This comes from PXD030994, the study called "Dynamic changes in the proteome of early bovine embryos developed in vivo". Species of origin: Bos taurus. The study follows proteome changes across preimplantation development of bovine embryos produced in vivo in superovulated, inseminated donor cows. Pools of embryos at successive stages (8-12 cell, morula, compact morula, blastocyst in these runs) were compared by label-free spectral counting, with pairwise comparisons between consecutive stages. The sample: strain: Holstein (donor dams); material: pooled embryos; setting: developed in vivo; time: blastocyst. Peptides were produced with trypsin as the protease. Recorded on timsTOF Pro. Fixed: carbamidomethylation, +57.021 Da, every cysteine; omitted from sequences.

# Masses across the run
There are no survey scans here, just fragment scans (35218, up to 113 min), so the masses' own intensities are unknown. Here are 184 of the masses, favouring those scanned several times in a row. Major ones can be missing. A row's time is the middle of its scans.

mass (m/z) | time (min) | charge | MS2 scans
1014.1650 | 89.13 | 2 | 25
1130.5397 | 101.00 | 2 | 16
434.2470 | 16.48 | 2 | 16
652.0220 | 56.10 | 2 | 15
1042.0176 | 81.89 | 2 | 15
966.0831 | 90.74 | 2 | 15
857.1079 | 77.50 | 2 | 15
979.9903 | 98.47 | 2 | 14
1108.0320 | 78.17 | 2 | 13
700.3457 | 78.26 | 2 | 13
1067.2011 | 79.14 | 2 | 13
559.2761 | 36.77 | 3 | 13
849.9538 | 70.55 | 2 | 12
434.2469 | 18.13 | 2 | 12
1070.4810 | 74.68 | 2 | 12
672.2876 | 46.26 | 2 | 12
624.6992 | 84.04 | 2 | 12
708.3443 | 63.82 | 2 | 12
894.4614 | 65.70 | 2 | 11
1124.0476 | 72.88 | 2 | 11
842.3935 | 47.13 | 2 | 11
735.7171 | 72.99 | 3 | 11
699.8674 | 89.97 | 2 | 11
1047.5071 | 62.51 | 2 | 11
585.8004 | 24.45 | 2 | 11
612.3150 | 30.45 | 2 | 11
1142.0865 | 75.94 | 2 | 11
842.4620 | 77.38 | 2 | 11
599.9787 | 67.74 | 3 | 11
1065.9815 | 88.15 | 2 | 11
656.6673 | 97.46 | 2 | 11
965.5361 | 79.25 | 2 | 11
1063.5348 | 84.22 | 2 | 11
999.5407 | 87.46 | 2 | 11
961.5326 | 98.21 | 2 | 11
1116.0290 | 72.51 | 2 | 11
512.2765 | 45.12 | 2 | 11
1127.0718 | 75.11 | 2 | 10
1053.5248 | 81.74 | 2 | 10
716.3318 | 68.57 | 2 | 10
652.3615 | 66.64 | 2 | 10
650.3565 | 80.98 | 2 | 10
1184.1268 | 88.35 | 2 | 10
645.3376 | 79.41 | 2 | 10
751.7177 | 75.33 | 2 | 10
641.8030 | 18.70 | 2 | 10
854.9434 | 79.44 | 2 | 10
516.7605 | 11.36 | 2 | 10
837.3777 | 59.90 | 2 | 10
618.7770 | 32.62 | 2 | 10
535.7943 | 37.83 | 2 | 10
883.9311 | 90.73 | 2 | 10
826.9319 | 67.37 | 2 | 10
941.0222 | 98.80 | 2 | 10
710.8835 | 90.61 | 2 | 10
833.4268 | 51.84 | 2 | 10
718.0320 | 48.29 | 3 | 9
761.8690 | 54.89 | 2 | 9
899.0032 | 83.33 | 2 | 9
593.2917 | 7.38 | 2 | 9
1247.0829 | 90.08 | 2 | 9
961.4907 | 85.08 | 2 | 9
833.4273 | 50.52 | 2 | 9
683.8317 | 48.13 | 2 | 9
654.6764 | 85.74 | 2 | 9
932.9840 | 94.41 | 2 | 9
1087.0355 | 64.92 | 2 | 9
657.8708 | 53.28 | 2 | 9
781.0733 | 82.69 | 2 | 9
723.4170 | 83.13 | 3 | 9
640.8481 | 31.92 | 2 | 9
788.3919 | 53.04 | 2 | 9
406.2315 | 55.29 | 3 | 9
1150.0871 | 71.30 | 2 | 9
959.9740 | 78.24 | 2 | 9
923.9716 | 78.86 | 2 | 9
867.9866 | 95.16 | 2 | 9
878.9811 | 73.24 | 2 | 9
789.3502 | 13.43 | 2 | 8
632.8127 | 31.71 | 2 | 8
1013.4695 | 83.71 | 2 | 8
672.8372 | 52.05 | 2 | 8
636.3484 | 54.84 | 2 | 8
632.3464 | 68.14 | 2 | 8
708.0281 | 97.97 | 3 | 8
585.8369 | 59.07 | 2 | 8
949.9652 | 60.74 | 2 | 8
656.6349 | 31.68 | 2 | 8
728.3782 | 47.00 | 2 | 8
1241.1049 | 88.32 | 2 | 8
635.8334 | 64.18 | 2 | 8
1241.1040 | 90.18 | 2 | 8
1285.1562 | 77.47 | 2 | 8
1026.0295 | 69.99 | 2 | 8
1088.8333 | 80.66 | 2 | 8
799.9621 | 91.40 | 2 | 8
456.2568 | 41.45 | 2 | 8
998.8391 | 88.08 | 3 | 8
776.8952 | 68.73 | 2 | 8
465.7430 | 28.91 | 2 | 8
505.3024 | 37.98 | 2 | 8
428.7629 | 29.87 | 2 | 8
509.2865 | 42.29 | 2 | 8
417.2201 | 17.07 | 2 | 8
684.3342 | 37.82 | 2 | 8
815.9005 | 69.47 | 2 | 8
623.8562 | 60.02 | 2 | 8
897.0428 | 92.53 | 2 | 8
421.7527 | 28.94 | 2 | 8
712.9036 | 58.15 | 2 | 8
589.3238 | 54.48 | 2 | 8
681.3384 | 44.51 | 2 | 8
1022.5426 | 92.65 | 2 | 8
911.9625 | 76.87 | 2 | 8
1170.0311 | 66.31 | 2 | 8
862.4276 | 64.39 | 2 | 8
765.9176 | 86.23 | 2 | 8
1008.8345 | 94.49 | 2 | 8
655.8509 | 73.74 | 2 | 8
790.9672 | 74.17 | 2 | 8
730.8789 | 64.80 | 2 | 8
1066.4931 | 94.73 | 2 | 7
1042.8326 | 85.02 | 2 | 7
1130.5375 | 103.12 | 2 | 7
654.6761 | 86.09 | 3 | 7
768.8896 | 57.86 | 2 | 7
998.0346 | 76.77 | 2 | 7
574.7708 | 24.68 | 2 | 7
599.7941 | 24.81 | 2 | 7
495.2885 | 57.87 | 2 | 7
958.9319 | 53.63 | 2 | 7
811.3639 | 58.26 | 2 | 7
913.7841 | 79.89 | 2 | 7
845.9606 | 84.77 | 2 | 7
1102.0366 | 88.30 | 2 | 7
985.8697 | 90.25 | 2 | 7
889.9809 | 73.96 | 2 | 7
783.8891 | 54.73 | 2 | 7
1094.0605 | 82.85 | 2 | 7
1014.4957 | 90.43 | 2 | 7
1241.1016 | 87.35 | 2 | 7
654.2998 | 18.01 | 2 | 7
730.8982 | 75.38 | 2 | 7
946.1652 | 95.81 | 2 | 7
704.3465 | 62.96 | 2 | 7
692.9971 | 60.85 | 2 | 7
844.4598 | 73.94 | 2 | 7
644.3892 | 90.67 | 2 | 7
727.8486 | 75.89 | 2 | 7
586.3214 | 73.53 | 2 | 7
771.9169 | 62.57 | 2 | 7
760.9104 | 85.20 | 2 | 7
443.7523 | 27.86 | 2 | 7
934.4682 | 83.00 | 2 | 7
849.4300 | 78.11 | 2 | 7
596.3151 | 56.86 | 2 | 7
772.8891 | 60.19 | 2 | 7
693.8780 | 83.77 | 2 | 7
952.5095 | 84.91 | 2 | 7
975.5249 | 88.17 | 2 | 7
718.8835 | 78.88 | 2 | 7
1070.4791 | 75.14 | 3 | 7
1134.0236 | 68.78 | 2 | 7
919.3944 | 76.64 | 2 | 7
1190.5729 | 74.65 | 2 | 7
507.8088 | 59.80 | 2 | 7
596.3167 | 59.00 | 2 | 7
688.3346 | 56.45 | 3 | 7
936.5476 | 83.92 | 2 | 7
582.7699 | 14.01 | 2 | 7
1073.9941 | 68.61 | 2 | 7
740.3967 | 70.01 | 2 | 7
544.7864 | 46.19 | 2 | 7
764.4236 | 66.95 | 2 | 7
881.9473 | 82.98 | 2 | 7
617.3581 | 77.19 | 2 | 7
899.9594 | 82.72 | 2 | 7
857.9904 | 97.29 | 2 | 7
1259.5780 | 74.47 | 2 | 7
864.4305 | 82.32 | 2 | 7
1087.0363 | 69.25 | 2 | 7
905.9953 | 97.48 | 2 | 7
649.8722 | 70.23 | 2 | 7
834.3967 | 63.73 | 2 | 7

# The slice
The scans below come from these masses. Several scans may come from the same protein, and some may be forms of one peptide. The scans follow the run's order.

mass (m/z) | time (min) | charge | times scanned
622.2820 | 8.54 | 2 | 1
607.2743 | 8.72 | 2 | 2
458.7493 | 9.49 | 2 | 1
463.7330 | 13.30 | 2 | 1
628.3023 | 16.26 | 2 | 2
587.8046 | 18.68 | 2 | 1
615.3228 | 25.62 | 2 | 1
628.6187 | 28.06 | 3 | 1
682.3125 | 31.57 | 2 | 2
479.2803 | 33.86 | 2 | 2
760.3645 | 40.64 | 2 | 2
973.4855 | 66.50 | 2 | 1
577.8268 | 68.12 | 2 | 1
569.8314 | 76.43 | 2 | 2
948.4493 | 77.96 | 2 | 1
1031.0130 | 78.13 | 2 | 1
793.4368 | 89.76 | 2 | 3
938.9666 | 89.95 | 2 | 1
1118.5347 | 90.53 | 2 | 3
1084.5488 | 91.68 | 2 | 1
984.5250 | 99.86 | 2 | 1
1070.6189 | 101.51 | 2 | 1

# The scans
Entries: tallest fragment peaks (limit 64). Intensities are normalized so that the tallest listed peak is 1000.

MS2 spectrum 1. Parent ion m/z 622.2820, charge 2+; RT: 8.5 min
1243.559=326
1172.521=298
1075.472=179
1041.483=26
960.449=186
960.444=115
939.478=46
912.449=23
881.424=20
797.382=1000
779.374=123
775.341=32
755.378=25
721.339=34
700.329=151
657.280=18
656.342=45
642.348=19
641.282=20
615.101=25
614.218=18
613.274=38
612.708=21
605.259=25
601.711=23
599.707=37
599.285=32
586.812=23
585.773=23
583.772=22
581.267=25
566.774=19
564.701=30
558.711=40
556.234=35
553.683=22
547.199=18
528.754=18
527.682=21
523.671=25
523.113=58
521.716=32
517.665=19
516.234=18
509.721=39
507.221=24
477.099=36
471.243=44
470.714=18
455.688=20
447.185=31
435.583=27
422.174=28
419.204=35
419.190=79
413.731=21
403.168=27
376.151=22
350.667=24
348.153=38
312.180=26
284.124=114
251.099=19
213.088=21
Rank 1: APDYPTEGTHR
ID confidence: 99%
Source protein: NIF3-like protein 1 (NIF3L1, Q05B89)
Fragment matches: 213.088: PD internal, 284.124: b3, 312.180: y2, 350.667: y6++, 419.190: a4, 447.185: b4, 581.267: y5-H2O, 599.285: y5, 613.274: parent-H2O++, 700.329: y6, 779.374: y7-H2O, 797.382: y7, 960.449: y8, 1075.472: y9, 1172.521: y10, 1243.559: parent

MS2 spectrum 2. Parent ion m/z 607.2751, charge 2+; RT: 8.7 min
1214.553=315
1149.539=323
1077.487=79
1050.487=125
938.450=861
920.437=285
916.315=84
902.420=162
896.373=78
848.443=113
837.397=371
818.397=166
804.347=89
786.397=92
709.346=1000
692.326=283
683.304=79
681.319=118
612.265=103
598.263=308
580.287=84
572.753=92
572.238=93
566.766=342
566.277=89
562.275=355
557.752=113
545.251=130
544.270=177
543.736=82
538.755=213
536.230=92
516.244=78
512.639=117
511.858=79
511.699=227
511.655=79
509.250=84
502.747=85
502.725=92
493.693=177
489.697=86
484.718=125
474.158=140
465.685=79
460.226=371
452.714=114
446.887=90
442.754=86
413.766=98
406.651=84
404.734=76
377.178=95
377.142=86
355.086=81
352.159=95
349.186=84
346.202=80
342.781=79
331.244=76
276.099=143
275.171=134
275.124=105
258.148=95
Rank 1: M[Oxidation]QTQFTDAQK
ID confidence: 99%
Source protein: Desmoplakin (DSP, E1BKT9)
Fragment matches: 258.148: y2-NH3, 275.171: y2, 276.099: b2, 346.202: y3, 377.142: b3, 377.178: TQF internal, 544.270: y5-H2O, 545.251: y5-NH3, 562.275: y5, 598.263: parent-H2O++, 692.326: y6-NH3, 709.346: y6, 804.347: b7-CH4SO, 837.397: y7, 920.437: y8-H2O, 938.450: y8

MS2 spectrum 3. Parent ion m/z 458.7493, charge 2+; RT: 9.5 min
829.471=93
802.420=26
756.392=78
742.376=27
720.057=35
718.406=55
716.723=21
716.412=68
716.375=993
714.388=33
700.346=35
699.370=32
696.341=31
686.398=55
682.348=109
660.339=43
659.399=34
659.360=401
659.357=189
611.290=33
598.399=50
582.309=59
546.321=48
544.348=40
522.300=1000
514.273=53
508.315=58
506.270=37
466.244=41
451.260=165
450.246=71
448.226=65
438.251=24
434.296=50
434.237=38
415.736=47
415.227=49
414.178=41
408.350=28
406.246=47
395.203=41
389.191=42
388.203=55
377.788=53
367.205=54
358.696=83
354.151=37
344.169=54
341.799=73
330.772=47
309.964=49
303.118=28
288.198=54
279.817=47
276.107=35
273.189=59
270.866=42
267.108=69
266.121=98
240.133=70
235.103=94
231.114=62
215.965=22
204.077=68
Rank 1: SLGHAYIR
ID confidence: 99%
Source protein: Palmitoyl-protein thioesterase ABHD10, mitochondrial (ABHD10, Q5E9H9)
Fragment matches: 240.133: b3-H2O, 266.121: GHA internal, 288.198: y2, 358.696: y6++, 367.205: a4, 395.203: b4, 415.227: y7++, 434.237: y3-NH3, 448.226: b5-H2O, 450.246: parent-NH3++, 451.260: y3, 466.244: b5, 522.300: y4, 611.290: b6-H2O, 659.360: y5, 699.370: y6-NH3, 714.388: a7, 716.375: y6, 742.376: b7, 829.471: y7

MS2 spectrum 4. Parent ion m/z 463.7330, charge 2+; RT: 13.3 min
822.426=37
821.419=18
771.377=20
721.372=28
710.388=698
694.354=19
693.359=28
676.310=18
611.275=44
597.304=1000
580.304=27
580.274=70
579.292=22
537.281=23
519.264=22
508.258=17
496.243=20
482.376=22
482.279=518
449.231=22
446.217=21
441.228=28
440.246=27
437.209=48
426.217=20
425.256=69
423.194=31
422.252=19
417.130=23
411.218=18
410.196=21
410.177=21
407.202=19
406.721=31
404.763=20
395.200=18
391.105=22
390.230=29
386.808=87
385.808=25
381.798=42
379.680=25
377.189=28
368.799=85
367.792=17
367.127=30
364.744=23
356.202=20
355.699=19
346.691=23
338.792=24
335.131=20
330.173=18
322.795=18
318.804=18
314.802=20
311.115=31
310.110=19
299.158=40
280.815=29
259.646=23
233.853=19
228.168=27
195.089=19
Rank 1: DTLDGHLR
ID confidence: 98%
Source protein: Desmoplakin (DSP, E1BKT9)
Fragment matches: 299.158: y5++, 310.110: DGH internal, 346.691: y6-H2O++, 355.699: y6++, 423.194: LDGH internal, 425.256: y3, 482.279: y4, 579.292: y5-H2O, 580.274: y5-NH3, 597.304: y5, 693.359: y6-NH3, 710.388: y6

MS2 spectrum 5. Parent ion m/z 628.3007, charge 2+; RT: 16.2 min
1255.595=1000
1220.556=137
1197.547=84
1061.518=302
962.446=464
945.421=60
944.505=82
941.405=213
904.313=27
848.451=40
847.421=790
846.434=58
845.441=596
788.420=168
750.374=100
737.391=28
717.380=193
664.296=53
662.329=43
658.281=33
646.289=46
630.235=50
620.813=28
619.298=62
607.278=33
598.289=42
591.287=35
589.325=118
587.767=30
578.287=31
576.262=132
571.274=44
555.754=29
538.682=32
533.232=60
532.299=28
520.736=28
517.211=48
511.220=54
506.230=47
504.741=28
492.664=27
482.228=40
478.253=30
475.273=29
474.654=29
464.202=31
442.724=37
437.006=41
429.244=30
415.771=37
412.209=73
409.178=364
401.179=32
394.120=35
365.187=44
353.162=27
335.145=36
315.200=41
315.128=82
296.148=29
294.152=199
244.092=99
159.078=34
Rank 1: GHVDPASYNPAK
ID confidence: 99%
Source protein: DNA ligase (LIG1, A0A3S5ZPU0)
Fragment matches: 294.152: b3, 315.200: y3, 409.178: b4, 412.209: y4-NH3, 429.244: y4, 506.230: b5, 511.220: b10-NH3++, 533.232: PASYN internal, 619.298: parent-H2O++, 646.289: b7-H2O, 664.296: b7, 750.374: y7, 847.421: y8, 941.405: b9, 945.421: y9-NH3, 962.446: y9, 1061.518: y10, 1255.595: parent

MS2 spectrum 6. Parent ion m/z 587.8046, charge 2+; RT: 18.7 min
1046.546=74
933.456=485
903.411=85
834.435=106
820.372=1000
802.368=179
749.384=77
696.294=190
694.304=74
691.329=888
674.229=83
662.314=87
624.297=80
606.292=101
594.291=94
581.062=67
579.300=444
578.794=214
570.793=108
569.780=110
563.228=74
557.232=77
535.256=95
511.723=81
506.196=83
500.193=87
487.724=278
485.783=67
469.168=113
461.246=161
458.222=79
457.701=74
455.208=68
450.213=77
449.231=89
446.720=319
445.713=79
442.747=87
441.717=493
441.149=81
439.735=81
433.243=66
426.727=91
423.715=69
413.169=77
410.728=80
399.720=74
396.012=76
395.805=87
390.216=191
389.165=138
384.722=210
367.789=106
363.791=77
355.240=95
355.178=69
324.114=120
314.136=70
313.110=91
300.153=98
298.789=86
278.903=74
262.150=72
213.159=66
Rank 1: QLIETEASQR
ID confidence: 99%
Source protein: Desmoplakin (DSP, E1BKT9)
Fragment matches: 355.240: b3, 389.165: TEAS internal, 390.216: y3, 458.222: y8-H2O++, 461.246: y4, 578.794: parent-H2O++, 579.300: parent-NH3++, 691.329: y6, 802.368: y7-H2O, 820.372: y7, 933.456: y8, 1046.546: y9

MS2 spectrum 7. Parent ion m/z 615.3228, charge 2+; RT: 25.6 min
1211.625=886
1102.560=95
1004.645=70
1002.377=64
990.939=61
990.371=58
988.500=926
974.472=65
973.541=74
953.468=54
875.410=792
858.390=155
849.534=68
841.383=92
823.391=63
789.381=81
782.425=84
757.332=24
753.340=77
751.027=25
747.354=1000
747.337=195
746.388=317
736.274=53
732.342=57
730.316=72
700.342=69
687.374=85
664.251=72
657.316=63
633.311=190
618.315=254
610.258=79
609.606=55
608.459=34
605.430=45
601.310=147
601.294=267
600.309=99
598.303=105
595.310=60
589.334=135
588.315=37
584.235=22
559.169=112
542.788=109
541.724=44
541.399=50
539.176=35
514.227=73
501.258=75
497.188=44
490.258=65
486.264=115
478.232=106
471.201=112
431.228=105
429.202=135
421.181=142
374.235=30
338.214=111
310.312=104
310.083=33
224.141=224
Rank 1: QLLQEQESVR
ID confidence: 99%
Source protein: Desmoplakin (DSP, E1BKT9)
Fragment matches: 224.141: b2-H2O, 429.202: y7-H2O++, 490.258: y4, 542.788: y9-NH3++, 595.310: b5-NH3, 600.309: y5-H2O, 601.294: y5-NH3, 618.315: y5, 747.354: y6, 858.390: y7-NH3, 875.410: y7, 988.500: y8

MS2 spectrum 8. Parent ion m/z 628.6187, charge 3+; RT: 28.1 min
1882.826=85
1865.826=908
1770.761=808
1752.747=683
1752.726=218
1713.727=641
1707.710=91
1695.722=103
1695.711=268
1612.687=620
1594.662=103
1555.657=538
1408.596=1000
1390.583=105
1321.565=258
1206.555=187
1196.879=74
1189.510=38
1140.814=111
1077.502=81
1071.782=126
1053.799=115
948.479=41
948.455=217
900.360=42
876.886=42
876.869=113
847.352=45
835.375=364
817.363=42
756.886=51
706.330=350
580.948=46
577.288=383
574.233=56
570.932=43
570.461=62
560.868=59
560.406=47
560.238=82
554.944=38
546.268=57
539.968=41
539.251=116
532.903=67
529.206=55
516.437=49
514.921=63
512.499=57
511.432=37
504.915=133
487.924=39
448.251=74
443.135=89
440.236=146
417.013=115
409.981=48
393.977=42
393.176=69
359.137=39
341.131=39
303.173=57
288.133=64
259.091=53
Rank 1: LGTGFSDEELEEHHQR
ID confidence: 99%
Source protein: DNA ligase (LIG1, A0A3S5ZPU0)
Fragment matches: 259.091: EE internal, 303.173: y2, 393.176: TGFS internal, 440.236: y3, 539.251: y8++, 577.288: y4, 706.330: y5, 817.363: y6-H2O, 835.375: y6, 876.886: y15-H2O++, 948.455: y7, 1077.502: y8, 1189.510: y9-NH3, 1206.555: y9, 1321.565: y10, 1390.583: y11-H2O, 1408.596: y11, 1555.657: y12, 1594.662: y13-H2O, 1612.687: y13, 1695.722: y14-H2O, 1713.727: y14, 1752.747: y15-H2O, 1770.761: y15

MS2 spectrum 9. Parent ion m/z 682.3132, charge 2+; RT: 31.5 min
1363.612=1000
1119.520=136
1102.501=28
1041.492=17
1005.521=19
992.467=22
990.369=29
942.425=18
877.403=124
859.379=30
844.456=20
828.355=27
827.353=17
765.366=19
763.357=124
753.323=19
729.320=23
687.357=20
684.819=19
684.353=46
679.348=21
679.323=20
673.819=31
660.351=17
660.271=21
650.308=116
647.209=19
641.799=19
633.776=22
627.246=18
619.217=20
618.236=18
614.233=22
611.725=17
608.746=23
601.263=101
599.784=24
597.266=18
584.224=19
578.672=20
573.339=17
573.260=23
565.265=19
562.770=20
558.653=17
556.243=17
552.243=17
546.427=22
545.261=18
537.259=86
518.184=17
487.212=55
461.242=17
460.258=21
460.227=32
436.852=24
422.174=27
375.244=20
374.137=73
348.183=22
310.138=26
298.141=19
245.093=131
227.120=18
Rank 1: M[Oxidation]PEAVGTDPSTSR
ID confidence: 70%
Alternative assignments: anything else (prob. 30%)
Source protein: Apoptotic chromatin condensation inducer 1 (ACIN1, A0ABI0NNR2), if the peptide is right
Fragment matches: 245.093: b2, 298.141: PEA internal, 310.138: b3-CH4SO, 374.137: b3, 460.227: y9++, 599.784: y12-H2O++, 601.263: b6, 650.308: parent-CH4SO++, 763.357: y7, 1102.501: y11-NH3, 1119.520: y11, 1363.612: parent

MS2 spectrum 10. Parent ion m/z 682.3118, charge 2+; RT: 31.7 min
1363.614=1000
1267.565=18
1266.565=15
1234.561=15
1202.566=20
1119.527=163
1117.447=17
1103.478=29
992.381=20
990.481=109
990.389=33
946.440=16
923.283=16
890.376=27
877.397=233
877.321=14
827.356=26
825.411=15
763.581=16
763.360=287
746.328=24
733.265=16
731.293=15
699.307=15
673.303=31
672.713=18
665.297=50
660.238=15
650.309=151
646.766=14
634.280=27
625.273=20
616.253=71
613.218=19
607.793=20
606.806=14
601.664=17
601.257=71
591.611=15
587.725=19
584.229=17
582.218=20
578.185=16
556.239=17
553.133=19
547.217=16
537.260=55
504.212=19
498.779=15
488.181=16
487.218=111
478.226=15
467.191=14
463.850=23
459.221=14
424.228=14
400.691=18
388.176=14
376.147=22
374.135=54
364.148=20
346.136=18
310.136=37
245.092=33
Rank 1: M[Oxidation]PEAVGTDPSTSR
ID confidence: 75%
Alternative assignments: anything else (prob. 25%)
Source protein: Apoptotic chromatin condensation inducer 1 (ACIN1, A0ABI0NNR2), if the peptide is right
Fragment matches: 245.092: b2, 310.136: b3-CH4SO, 346.136: a3, 374.135: b3, 537.260: b6-CH4SO, 601.257: b6, 650.309: parent-CH4SO++, 673.303: parent-H2O++, 746.328: y7-NH3, 763.360: y7, 990.481: y10, 1119.527: y11, 1363.614: parent

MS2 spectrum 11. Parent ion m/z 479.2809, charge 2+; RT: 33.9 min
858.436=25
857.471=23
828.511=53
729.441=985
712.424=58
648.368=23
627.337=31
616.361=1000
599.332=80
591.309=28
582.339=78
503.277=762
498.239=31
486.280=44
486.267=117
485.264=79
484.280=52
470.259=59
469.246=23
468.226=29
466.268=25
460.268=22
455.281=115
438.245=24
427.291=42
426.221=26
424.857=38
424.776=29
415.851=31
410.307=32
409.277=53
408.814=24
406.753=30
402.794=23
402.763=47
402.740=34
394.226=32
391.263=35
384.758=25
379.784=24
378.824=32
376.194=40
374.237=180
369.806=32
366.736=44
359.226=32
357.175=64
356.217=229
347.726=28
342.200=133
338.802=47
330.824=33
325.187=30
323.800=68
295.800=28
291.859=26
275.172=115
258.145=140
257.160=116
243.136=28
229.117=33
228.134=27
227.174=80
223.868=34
Rank 1: EVLLEVQK
ID confidence: 99%
Source protein: Protein kinase C and casein kinase substrate in neurons 2 (PACSIN2, Q1RMR9)
Fragment matches: 227.174: LL internal, 228.134: VQ internal, 229.117: b2, 243.136: y4-H2O++, 257.160: y2-H2O, 258.145: y2-NH3, 275.172: y2, 342.200: b3, 356.217: y6-H2O++, 357.175: EVQ internal, 374.237: y3, 427.291: a4, 455.281: b4, 470.259: LEVQ internal, 485.264: y4-H2O, 503.277: y4, 599.332: y5-NH3, 616.361: y5, 712.424: y6-NH3, 729.441: y6, 828.511: y7

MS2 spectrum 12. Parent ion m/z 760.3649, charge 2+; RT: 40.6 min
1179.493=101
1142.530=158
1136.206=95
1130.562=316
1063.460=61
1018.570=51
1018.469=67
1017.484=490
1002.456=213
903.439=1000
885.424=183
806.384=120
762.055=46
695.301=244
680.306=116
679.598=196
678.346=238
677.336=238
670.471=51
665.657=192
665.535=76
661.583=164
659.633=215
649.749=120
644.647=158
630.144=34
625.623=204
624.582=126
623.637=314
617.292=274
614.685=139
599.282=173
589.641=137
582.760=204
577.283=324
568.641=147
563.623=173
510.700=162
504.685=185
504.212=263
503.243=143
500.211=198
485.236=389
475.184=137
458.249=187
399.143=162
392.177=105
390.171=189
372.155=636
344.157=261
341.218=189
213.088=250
Rank 1: EM[Oxidation]ILNPEGDVTSAK
ID confidence: 90%
Source protein: RNA-binding protein 12 (RBM12, F1MND5)
Fragment matches: 213.088: b2-CH4SO, 341.218: ILN internal, 372.155: b3-H2O, 390.171: b3, 485.236: b4-H2O, 503.243: b4, 599.282: b5-H2O, 617.292: b5, 677.336: y7, 806.384: y8, 885.424: y9-H2O, 903.439: y9, 1017.484: y10, 1130.562: y11

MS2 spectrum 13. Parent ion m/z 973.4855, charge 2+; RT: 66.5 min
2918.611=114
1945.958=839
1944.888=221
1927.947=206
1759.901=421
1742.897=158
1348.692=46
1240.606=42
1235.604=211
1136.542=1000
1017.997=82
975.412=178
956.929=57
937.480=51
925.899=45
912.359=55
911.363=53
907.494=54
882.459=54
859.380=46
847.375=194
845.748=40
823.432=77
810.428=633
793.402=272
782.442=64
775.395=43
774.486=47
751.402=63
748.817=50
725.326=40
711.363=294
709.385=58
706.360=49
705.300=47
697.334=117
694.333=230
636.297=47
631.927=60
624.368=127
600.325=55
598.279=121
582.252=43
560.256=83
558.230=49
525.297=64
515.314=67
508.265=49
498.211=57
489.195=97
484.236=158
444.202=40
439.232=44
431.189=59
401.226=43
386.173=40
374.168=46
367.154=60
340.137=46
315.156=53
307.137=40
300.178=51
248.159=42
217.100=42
Rank 1: GEPVTNLVPSM[Oxidation]VSLEETK
ID confidence: 90%
Source protein: Proteasome activator complex subunit 4 (PSME4, F1MKX4)
Fragment matches: 248.159: y2, 431.189: VPSM[Oxidation] internal, 484.236: b5, 525.297: PVTNL internal, 560.256: y10-NH3++, 598.279: b6, 624.368: PVTNLV internal, 694.333: b7-NH3, 706.360: y6, 711.363: b7, 793.402: b8-NH3, 810.428: b8, 907.494: b9, 1136.542: y10, 1235.604: y11, 1240.606: b12, 1348.692: y12, 1742.897: y16-NH3, 1759.901: y16, 1945.958: parent

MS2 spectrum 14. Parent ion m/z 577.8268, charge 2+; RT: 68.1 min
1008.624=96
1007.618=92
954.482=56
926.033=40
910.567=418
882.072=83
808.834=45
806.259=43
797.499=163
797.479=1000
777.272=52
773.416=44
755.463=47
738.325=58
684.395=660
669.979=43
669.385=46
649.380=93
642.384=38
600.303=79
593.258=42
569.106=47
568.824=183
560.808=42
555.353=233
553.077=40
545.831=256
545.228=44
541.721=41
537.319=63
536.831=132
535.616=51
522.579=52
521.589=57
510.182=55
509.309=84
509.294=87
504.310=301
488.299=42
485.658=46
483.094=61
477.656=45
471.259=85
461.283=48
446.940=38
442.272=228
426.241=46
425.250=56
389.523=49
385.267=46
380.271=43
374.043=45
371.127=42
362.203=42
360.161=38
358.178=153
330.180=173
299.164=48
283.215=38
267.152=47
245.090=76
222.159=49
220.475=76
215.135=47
Rank 1: M[Oxidation]PLIELGPLR
ID confidence: 99%
Source protein: N-acetyllactosaminide alpha-1,3-galactosyltransferase (GGTA1, P14769)
Fragment matches: 245.090: b2, 330.180: a3, 358.178: b3, 425.250: y4-NH3, 442.272: y4, 471.259: b4, 504.310: y9++, 545.831: parent-CH4SO++, 555.353: y5, 568.824: parent-H2O++, 600.303: b5, 684.395: y6, 797.479: y7, 910.567: y8, 1007.618: y9, 1008.624: y9 13C

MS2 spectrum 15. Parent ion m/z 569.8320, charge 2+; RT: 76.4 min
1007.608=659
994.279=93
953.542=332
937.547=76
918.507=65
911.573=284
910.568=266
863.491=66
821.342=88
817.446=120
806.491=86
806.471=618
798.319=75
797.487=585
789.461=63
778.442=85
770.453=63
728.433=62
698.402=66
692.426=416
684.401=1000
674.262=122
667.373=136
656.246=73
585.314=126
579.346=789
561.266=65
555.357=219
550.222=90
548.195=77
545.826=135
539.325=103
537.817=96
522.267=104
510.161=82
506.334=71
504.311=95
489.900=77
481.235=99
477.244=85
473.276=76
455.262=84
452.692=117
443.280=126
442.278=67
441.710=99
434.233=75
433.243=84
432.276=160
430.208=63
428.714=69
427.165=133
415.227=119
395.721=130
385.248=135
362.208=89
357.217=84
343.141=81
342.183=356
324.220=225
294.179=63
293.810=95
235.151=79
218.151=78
Compared with scan 14, this peptide measures about 15.99 Da lighter. The peaks in common include that scan's y4, y5, y6, y7, y8, y9 and y9++. Moved by the same mass: that scan's b3 to 342.183, b4 to 455.262.
Rank 1: MPLIELGPLR
ID confidence: 99%
Source protein: N-acetyllactosaminide alpha-1,3-galactosyltransferase (GGTA1, P14769)
Fragment matches: 342.183: b3, 385.248: y3, 442.278: y4, 455.262: b4, 504.311: y9++, 555.357: y5, 667.373: y6-NH3, 684.401: y6, 797.487: y7, 910.568: y8, 911.573: y8 13C, 1007.608: y9
Probably mixed in: DAFNIFLTAK (2+), giving 561.266: b5, 579.346: y5, 692.426: y6, 806.471: y7, 953.542: y8

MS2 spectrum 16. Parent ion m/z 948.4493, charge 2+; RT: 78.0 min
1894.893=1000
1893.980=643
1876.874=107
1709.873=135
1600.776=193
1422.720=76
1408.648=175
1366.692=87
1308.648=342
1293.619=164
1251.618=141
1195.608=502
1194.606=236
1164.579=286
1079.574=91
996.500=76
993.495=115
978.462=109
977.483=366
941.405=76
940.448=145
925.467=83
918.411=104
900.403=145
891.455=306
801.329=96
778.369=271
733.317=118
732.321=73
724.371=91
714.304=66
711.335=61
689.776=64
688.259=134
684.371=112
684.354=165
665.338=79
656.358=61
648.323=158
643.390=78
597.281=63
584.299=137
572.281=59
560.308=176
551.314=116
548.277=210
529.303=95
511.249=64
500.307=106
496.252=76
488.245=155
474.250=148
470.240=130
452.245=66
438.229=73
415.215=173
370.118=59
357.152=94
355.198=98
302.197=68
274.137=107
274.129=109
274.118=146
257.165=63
Rank 1: LCTLDESVSLETMIER
ID confidence: 99%
Source protein: NIF3-like protein 1 (NIF3L1, Q05B89)
Fragment matches: 274.118: b2, 274.137: SVS internal, 357.152: b3-H2O, 470.240: b4-H2O, 488.245: b4, 548.277: y4, 714.304: b6-H2O, 732.321: b6, 778.369: y6, 801.329: b7-H2O, 891.455: y7, 900.403: b8-H2O, 918.411: b8, 1164.579: y10, 1293.619: y11, 1408.648: y12

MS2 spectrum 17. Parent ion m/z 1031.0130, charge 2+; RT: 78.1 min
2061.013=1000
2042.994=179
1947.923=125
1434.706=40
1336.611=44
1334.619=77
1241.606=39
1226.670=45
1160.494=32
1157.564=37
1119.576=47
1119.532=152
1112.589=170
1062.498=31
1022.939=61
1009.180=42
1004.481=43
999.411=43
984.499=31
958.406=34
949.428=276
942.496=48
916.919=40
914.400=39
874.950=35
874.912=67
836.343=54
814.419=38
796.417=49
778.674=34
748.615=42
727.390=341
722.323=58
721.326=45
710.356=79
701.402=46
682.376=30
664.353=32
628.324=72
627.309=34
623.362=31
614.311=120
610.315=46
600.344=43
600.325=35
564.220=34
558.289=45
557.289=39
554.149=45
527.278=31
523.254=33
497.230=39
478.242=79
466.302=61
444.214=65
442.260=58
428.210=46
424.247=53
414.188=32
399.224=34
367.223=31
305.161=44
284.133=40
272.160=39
Rank 1: LSLQDAVSQGLIDQDMATR
ID confidence: 99%
Source protein: Desmoplakin (DSP, E1BKT9)
Fragment matches: 424.247: b4-H2O, 428.210: LQDA internal, 442.260: b4, 478.242: y4, 523.254: y9-NH3++, 557.289: b5, 600.325: a6, 610.315: b6-H2O, 628.324: b6, 710.356: b7-NH3, 721.326: y6, 727.390: b7, 796.417: b8-H2O, 814.419: b8, 836.343: y7, 949.428: y8, 1062.498: y9, 1112.589: b11, 1119.532: y10, 1334.619: y12, 1947.923: y18, 2061.013: parent

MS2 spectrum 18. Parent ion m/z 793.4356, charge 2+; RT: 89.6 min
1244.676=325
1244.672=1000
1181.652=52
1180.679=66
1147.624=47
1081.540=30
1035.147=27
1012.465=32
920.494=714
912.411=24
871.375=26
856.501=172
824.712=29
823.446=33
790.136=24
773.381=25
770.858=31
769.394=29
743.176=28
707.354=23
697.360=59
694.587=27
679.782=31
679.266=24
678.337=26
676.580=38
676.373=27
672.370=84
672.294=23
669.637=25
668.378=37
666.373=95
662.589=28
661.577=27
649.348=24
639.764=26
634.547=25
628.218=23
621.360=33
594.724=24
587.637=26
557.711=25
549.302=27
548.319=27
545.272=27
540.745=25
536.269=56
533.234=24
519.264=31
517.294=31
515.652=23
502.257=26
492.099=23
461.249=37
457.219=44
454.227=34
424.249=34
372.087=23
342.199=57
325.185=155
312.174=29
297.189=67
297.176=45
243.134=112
Rank 1: ELVPNIPFQM[Oxidation]LLR
ID confidence: 99%
Source protein: Pyruvate carboxylase, mitochondrial (PC, Q29RK2)
Fragment matches: 243.134: b2, 325.185: PNI internal, 342.199: b3, 517.294: y8++, 536.269: b5-NH3, 548.319: y4, 649.348: b6-NH3, 666.373: b6, 672.370: y11++, 676.373: y5, 697.360: PNIPFQ internal, 823.446: y6, 856.501: y7-CH4SO, 920.494: y7, 1147.624: y9, 1180.679: y10-CH4SO, 1244.676: y10

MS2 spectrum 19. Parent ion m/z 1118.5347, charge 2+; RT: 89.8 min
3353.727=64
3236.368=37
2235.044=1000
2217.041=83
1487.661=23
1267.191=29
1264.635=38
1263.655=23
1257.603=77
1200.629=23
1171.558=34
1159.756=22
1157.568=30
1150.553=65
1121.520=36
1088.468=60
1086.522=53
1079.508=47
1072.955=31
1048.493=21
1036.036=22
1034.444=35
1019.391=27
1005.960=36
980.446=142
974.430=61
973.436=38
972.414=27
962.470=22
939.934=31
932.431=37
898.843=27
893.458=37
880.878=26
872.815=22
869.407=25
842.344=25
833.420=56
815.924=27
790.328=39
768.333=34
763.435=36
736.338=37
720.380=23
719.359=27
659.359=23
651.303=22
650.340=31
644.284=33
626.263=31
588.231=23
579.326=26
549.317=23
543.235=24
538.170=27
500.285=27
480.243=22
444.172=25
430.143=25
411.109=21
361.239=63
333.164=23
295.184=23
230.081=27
Rank 1: NDDVVTSELLAVM[Oxidation]NGDWTLK
ID confidence: 99%
Source protein: Prostaglandin F2 receptor negative regulator (PTGFRN, F1MT41)
Fragment matches: 230.081: b2, 361.239: y3, 444.172: b4, 543.235: b5, 626.263: b6-H2O, 644.284: b6, 719.359: y6, 833.420: y7, 842.344: b8-H2O, 973.436: b9, 980.446: y8, 1079.508: y9, 1086.522: b10, 1150.553: y10, 1157.568: b11, 1263.655: y11

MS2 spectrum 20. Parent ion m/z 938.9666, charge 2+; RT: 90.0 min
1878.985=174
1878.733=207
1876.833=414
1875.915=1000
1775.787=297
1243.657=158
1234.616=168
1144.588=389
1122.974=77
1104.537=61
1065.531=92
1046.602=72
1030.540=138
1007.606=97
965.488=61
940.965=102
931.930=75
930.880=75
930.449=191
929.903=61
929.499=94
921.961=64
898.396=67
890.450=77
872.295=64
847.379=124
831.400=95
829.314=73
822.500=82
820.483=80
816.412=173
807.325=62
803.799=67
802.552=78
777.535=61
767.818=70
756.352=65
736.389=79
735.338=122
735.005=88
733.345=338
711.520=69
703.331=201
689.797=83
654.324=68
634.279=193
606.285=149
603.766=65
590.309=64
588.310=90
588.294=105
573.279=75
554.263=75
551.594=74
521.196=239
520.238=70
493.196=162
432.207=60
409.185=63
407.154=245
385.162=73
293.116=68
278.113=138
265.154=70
Rank 1: NYENLVNTLLDGVEQR
ID confidence: 99%
Source protein: Proteasome activator complex subunit 4 (PSME4, F1MKX4)
Fragment matches: 278.113: b2, 407.154: b3, 520.238: YENL internal, 521.196: b4, 588.310: y5, 606.285: a5, 634.279: b5, 703.331: y6, 733.345: b6, 816.412: y7, 847.379: b7, 929.499: y8, 930.449: parent-NH3++, 1030.540: y9, 1144.588: y10, 1243.657: y11

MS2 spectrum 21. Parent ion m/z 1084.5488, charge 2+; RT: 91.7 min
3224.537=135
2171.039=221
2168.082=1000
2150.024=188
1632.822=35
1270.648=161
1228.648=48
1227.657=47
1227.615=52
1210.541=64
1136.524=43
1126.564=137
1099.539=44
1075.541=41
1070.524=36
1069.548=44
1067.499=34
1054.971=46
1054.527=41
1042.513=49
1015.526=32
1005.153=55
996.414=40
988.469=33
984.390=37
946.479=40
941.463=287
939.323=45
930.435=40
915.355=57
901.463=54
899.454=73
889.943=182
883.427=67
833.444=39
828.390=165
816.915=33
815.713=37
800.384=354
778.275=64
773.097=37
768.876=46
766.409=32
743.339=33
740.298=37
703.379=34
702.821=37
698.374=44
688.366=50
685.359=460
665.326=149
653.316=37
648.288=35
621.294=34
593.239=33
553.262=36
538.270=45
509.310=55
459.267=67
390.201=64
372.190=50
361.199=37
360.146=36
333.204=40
Rank 1: FLEFQYLTGGLVDPEVQGR
ID confidence: 99%
Source protein: Desmoplakin (DSP, E1BKT9)
Fragment matches: 372.190: b3-H2O, 390.201: b3, 459.267: y4, 648.288: b5-NH3, 665.326: b5, 685.359: y6, 800.384: y7, 828.390: b6, 889.943: y16++, 899.454: y8, 941.463: b7, 1042.513: b8, 1069.548: y10, 1075.541: parent-H2O++, 1099.539: b9, 1126.564: y11, 1227.615: y12, 2168.082: parent

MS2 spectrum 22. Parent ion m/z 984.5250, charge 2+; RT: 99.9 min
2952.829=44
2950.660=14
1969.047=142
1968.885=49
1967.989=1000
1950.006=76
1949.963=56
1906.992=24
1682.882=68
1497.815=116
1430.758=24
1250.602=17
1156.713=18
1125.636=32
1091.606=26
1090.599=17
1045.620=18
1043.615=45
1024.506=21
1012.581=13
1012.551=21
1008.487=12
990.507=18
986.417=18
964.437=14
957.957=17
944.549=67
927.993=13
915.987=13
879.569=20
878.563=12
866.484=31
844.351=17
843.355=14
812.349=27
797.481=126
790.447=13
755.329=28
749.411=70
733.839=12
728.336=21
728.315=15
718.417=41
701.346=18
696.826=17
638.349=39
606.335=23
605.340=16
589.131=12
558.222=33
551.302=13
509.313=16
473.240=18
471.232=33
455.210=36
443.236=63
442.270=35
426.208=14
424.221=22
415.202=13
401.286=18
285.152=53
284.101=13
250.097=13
Rank 1: AVNWPEDIVFPALDILR
ID confidence: 90%
Source protein: Phospholipase A-2-activating protein (PLAA, A7Z055)
Fragment matches: 285.152: b3, 401.286: y3, 443.236: a4, 455.210: PEDI internal, 471.232: b4, 701.346: PEDIVF internal, 749.411: y13++, 797.481: y7, 812.349: b7, 944.549: y8, 1024.506: b9, 1043.615: y9, 1156.713: y10, 1250.602: b11-H2O, 1497.815: y13
Probably mixed in: THGFDGLDLFFLYPGLR (2+), giving 442.270: y4, 558.222: b5, 605.340: y5, 718.417: y6, 843.355: b8, 1012.551: y8, 1125.636: y9

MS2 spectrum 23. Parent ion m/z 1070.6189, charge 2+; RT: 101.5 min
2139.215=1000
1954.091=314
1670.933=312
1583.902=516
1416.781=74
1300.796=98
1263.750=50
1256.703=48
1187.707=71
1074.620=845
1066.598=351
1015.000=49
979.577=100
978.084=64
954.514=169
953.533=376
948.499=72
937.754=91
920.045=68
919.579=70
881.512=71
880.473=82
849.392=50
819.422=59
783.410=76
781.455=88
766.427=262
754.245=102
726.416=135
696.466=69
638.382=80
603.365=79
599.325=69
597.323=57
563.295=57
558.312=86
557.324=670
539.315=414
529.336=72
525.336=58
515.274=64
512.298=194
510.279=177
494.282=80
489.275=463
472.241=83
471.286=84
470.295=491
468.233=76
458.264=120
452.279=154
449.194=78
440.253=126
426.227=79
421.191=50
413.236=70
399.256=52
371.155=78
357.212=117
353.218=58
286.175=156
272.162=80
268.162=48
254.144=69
Rank 1: SVVALSPADLLPVLYLSLNR
ID confidence: 90%
Source protein: DNA ligase (LIG1, A0A3S5ZPU0)
Fragment matches: 268.162: b3-H2O, 286.175: b3, 357.212: b4, 371.155: SPAD internal, 413.236: ADLL internal, 452.279: b5-H2O, 470.295: b5, 472.241: y4-NH3, 489.275: y4, 539.315: b6-H2O, 557.324: b6, 953.533: b10, 1066.598: b11, 1074.620: y9, 1187.707: y10, 1300.796: y11, 1583.902: y14, 1670.933: y15, 1954.091: y18

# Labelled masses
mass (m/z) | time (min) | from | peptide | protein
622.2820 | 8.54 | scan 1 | APDYPTEGTHR | NIF3L1
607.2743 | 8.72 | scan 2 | M[Oxidation]QTQFTDAQK | DSP
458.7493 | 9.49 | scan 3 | SLGHAYIR | ABHD10
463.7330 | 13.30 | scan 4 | DTLDGHLR | DSP
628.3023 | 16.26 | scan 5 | GHVDPASYNPAK | LIG1
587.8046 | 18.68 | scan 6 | QLIETEASQR | DSP
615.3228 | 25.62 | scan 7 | QLLQEQESVR | DSP
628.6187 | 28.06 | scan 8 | LGTGFSDEELEEHHQR | LIG1
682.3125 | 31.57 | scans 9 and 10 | M[Oxidation]PEAVGTDPSTSR (uncertain) | ACIN1, if the peptide is right
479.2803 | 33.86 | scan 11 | EVLLEVQK | PACSIN2
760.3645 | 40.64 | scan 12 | EM[Oxidation]ILNPEGDVTSAK | RBM12
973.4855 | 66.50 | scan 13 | GEPVTNLVPSM[Oxidation]VSLEETK | PSME4
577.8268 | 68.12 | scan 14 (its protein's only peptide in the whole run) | M[Oxidation]PLIELGPLR | GGTA1 (rests on one peptide)
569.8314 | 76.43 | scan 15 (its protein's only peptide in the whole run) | MPLIELGPLR | GGTA1 (rests on one peptide)
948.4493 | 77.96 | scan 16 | LCTLDESVSLETMIER | NIF3L1
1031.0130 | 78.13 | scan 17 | LSLQDAVSQGLIDQDMATR | DSP
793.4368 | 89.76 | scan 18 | ELVPNIPFQM[Oxidation]LLR | PC
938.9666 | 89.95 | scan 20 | NYENLVNTLLDGVEQR | PSME4
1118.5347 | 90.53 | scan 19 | NDDVVTSELLAVM[Oxidation]NGDWTLK | PTGFRN
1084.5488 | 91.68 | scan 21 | FLEFQYLTGGLVDPEVQGR | DSP
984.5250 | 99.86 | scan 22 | AVNWPEDIVFPALDILR | PLAA
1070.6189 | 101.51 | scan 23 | SVVALSPADLLPVLYLSLNR | LIG1

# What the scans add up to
- Scans 1 and 16: 2 peptides of NIF3-like protein 1 (NIF3L1, Q05B89). These scans cover residues 158-168 and 253-268 of its 377 residues.
- Scans 2, 4, 6, 7, 17 and 21: 6 peptides of Desmoplakin (DSP, E1BKT9). These scans cover residues 618-627, 1498-1507, 1648-1655, 1677-1686, 2687-2705 and 2744-2762 of its 2889 residues.
- Scans 5, 8 and 23: 3 peptides of DNA ligase (LIG1, A0A3S5ZPU0). These scans cover residues 408-419, 467-486 and 945-960 of its 1068 residues.
- Scans 13 and 20: 2 peptides of Proteasome activator complex subunit 4 (PSME4, F1MKX4). These scans cover residues 833-850 and 1144-1159 of its 1845 residues.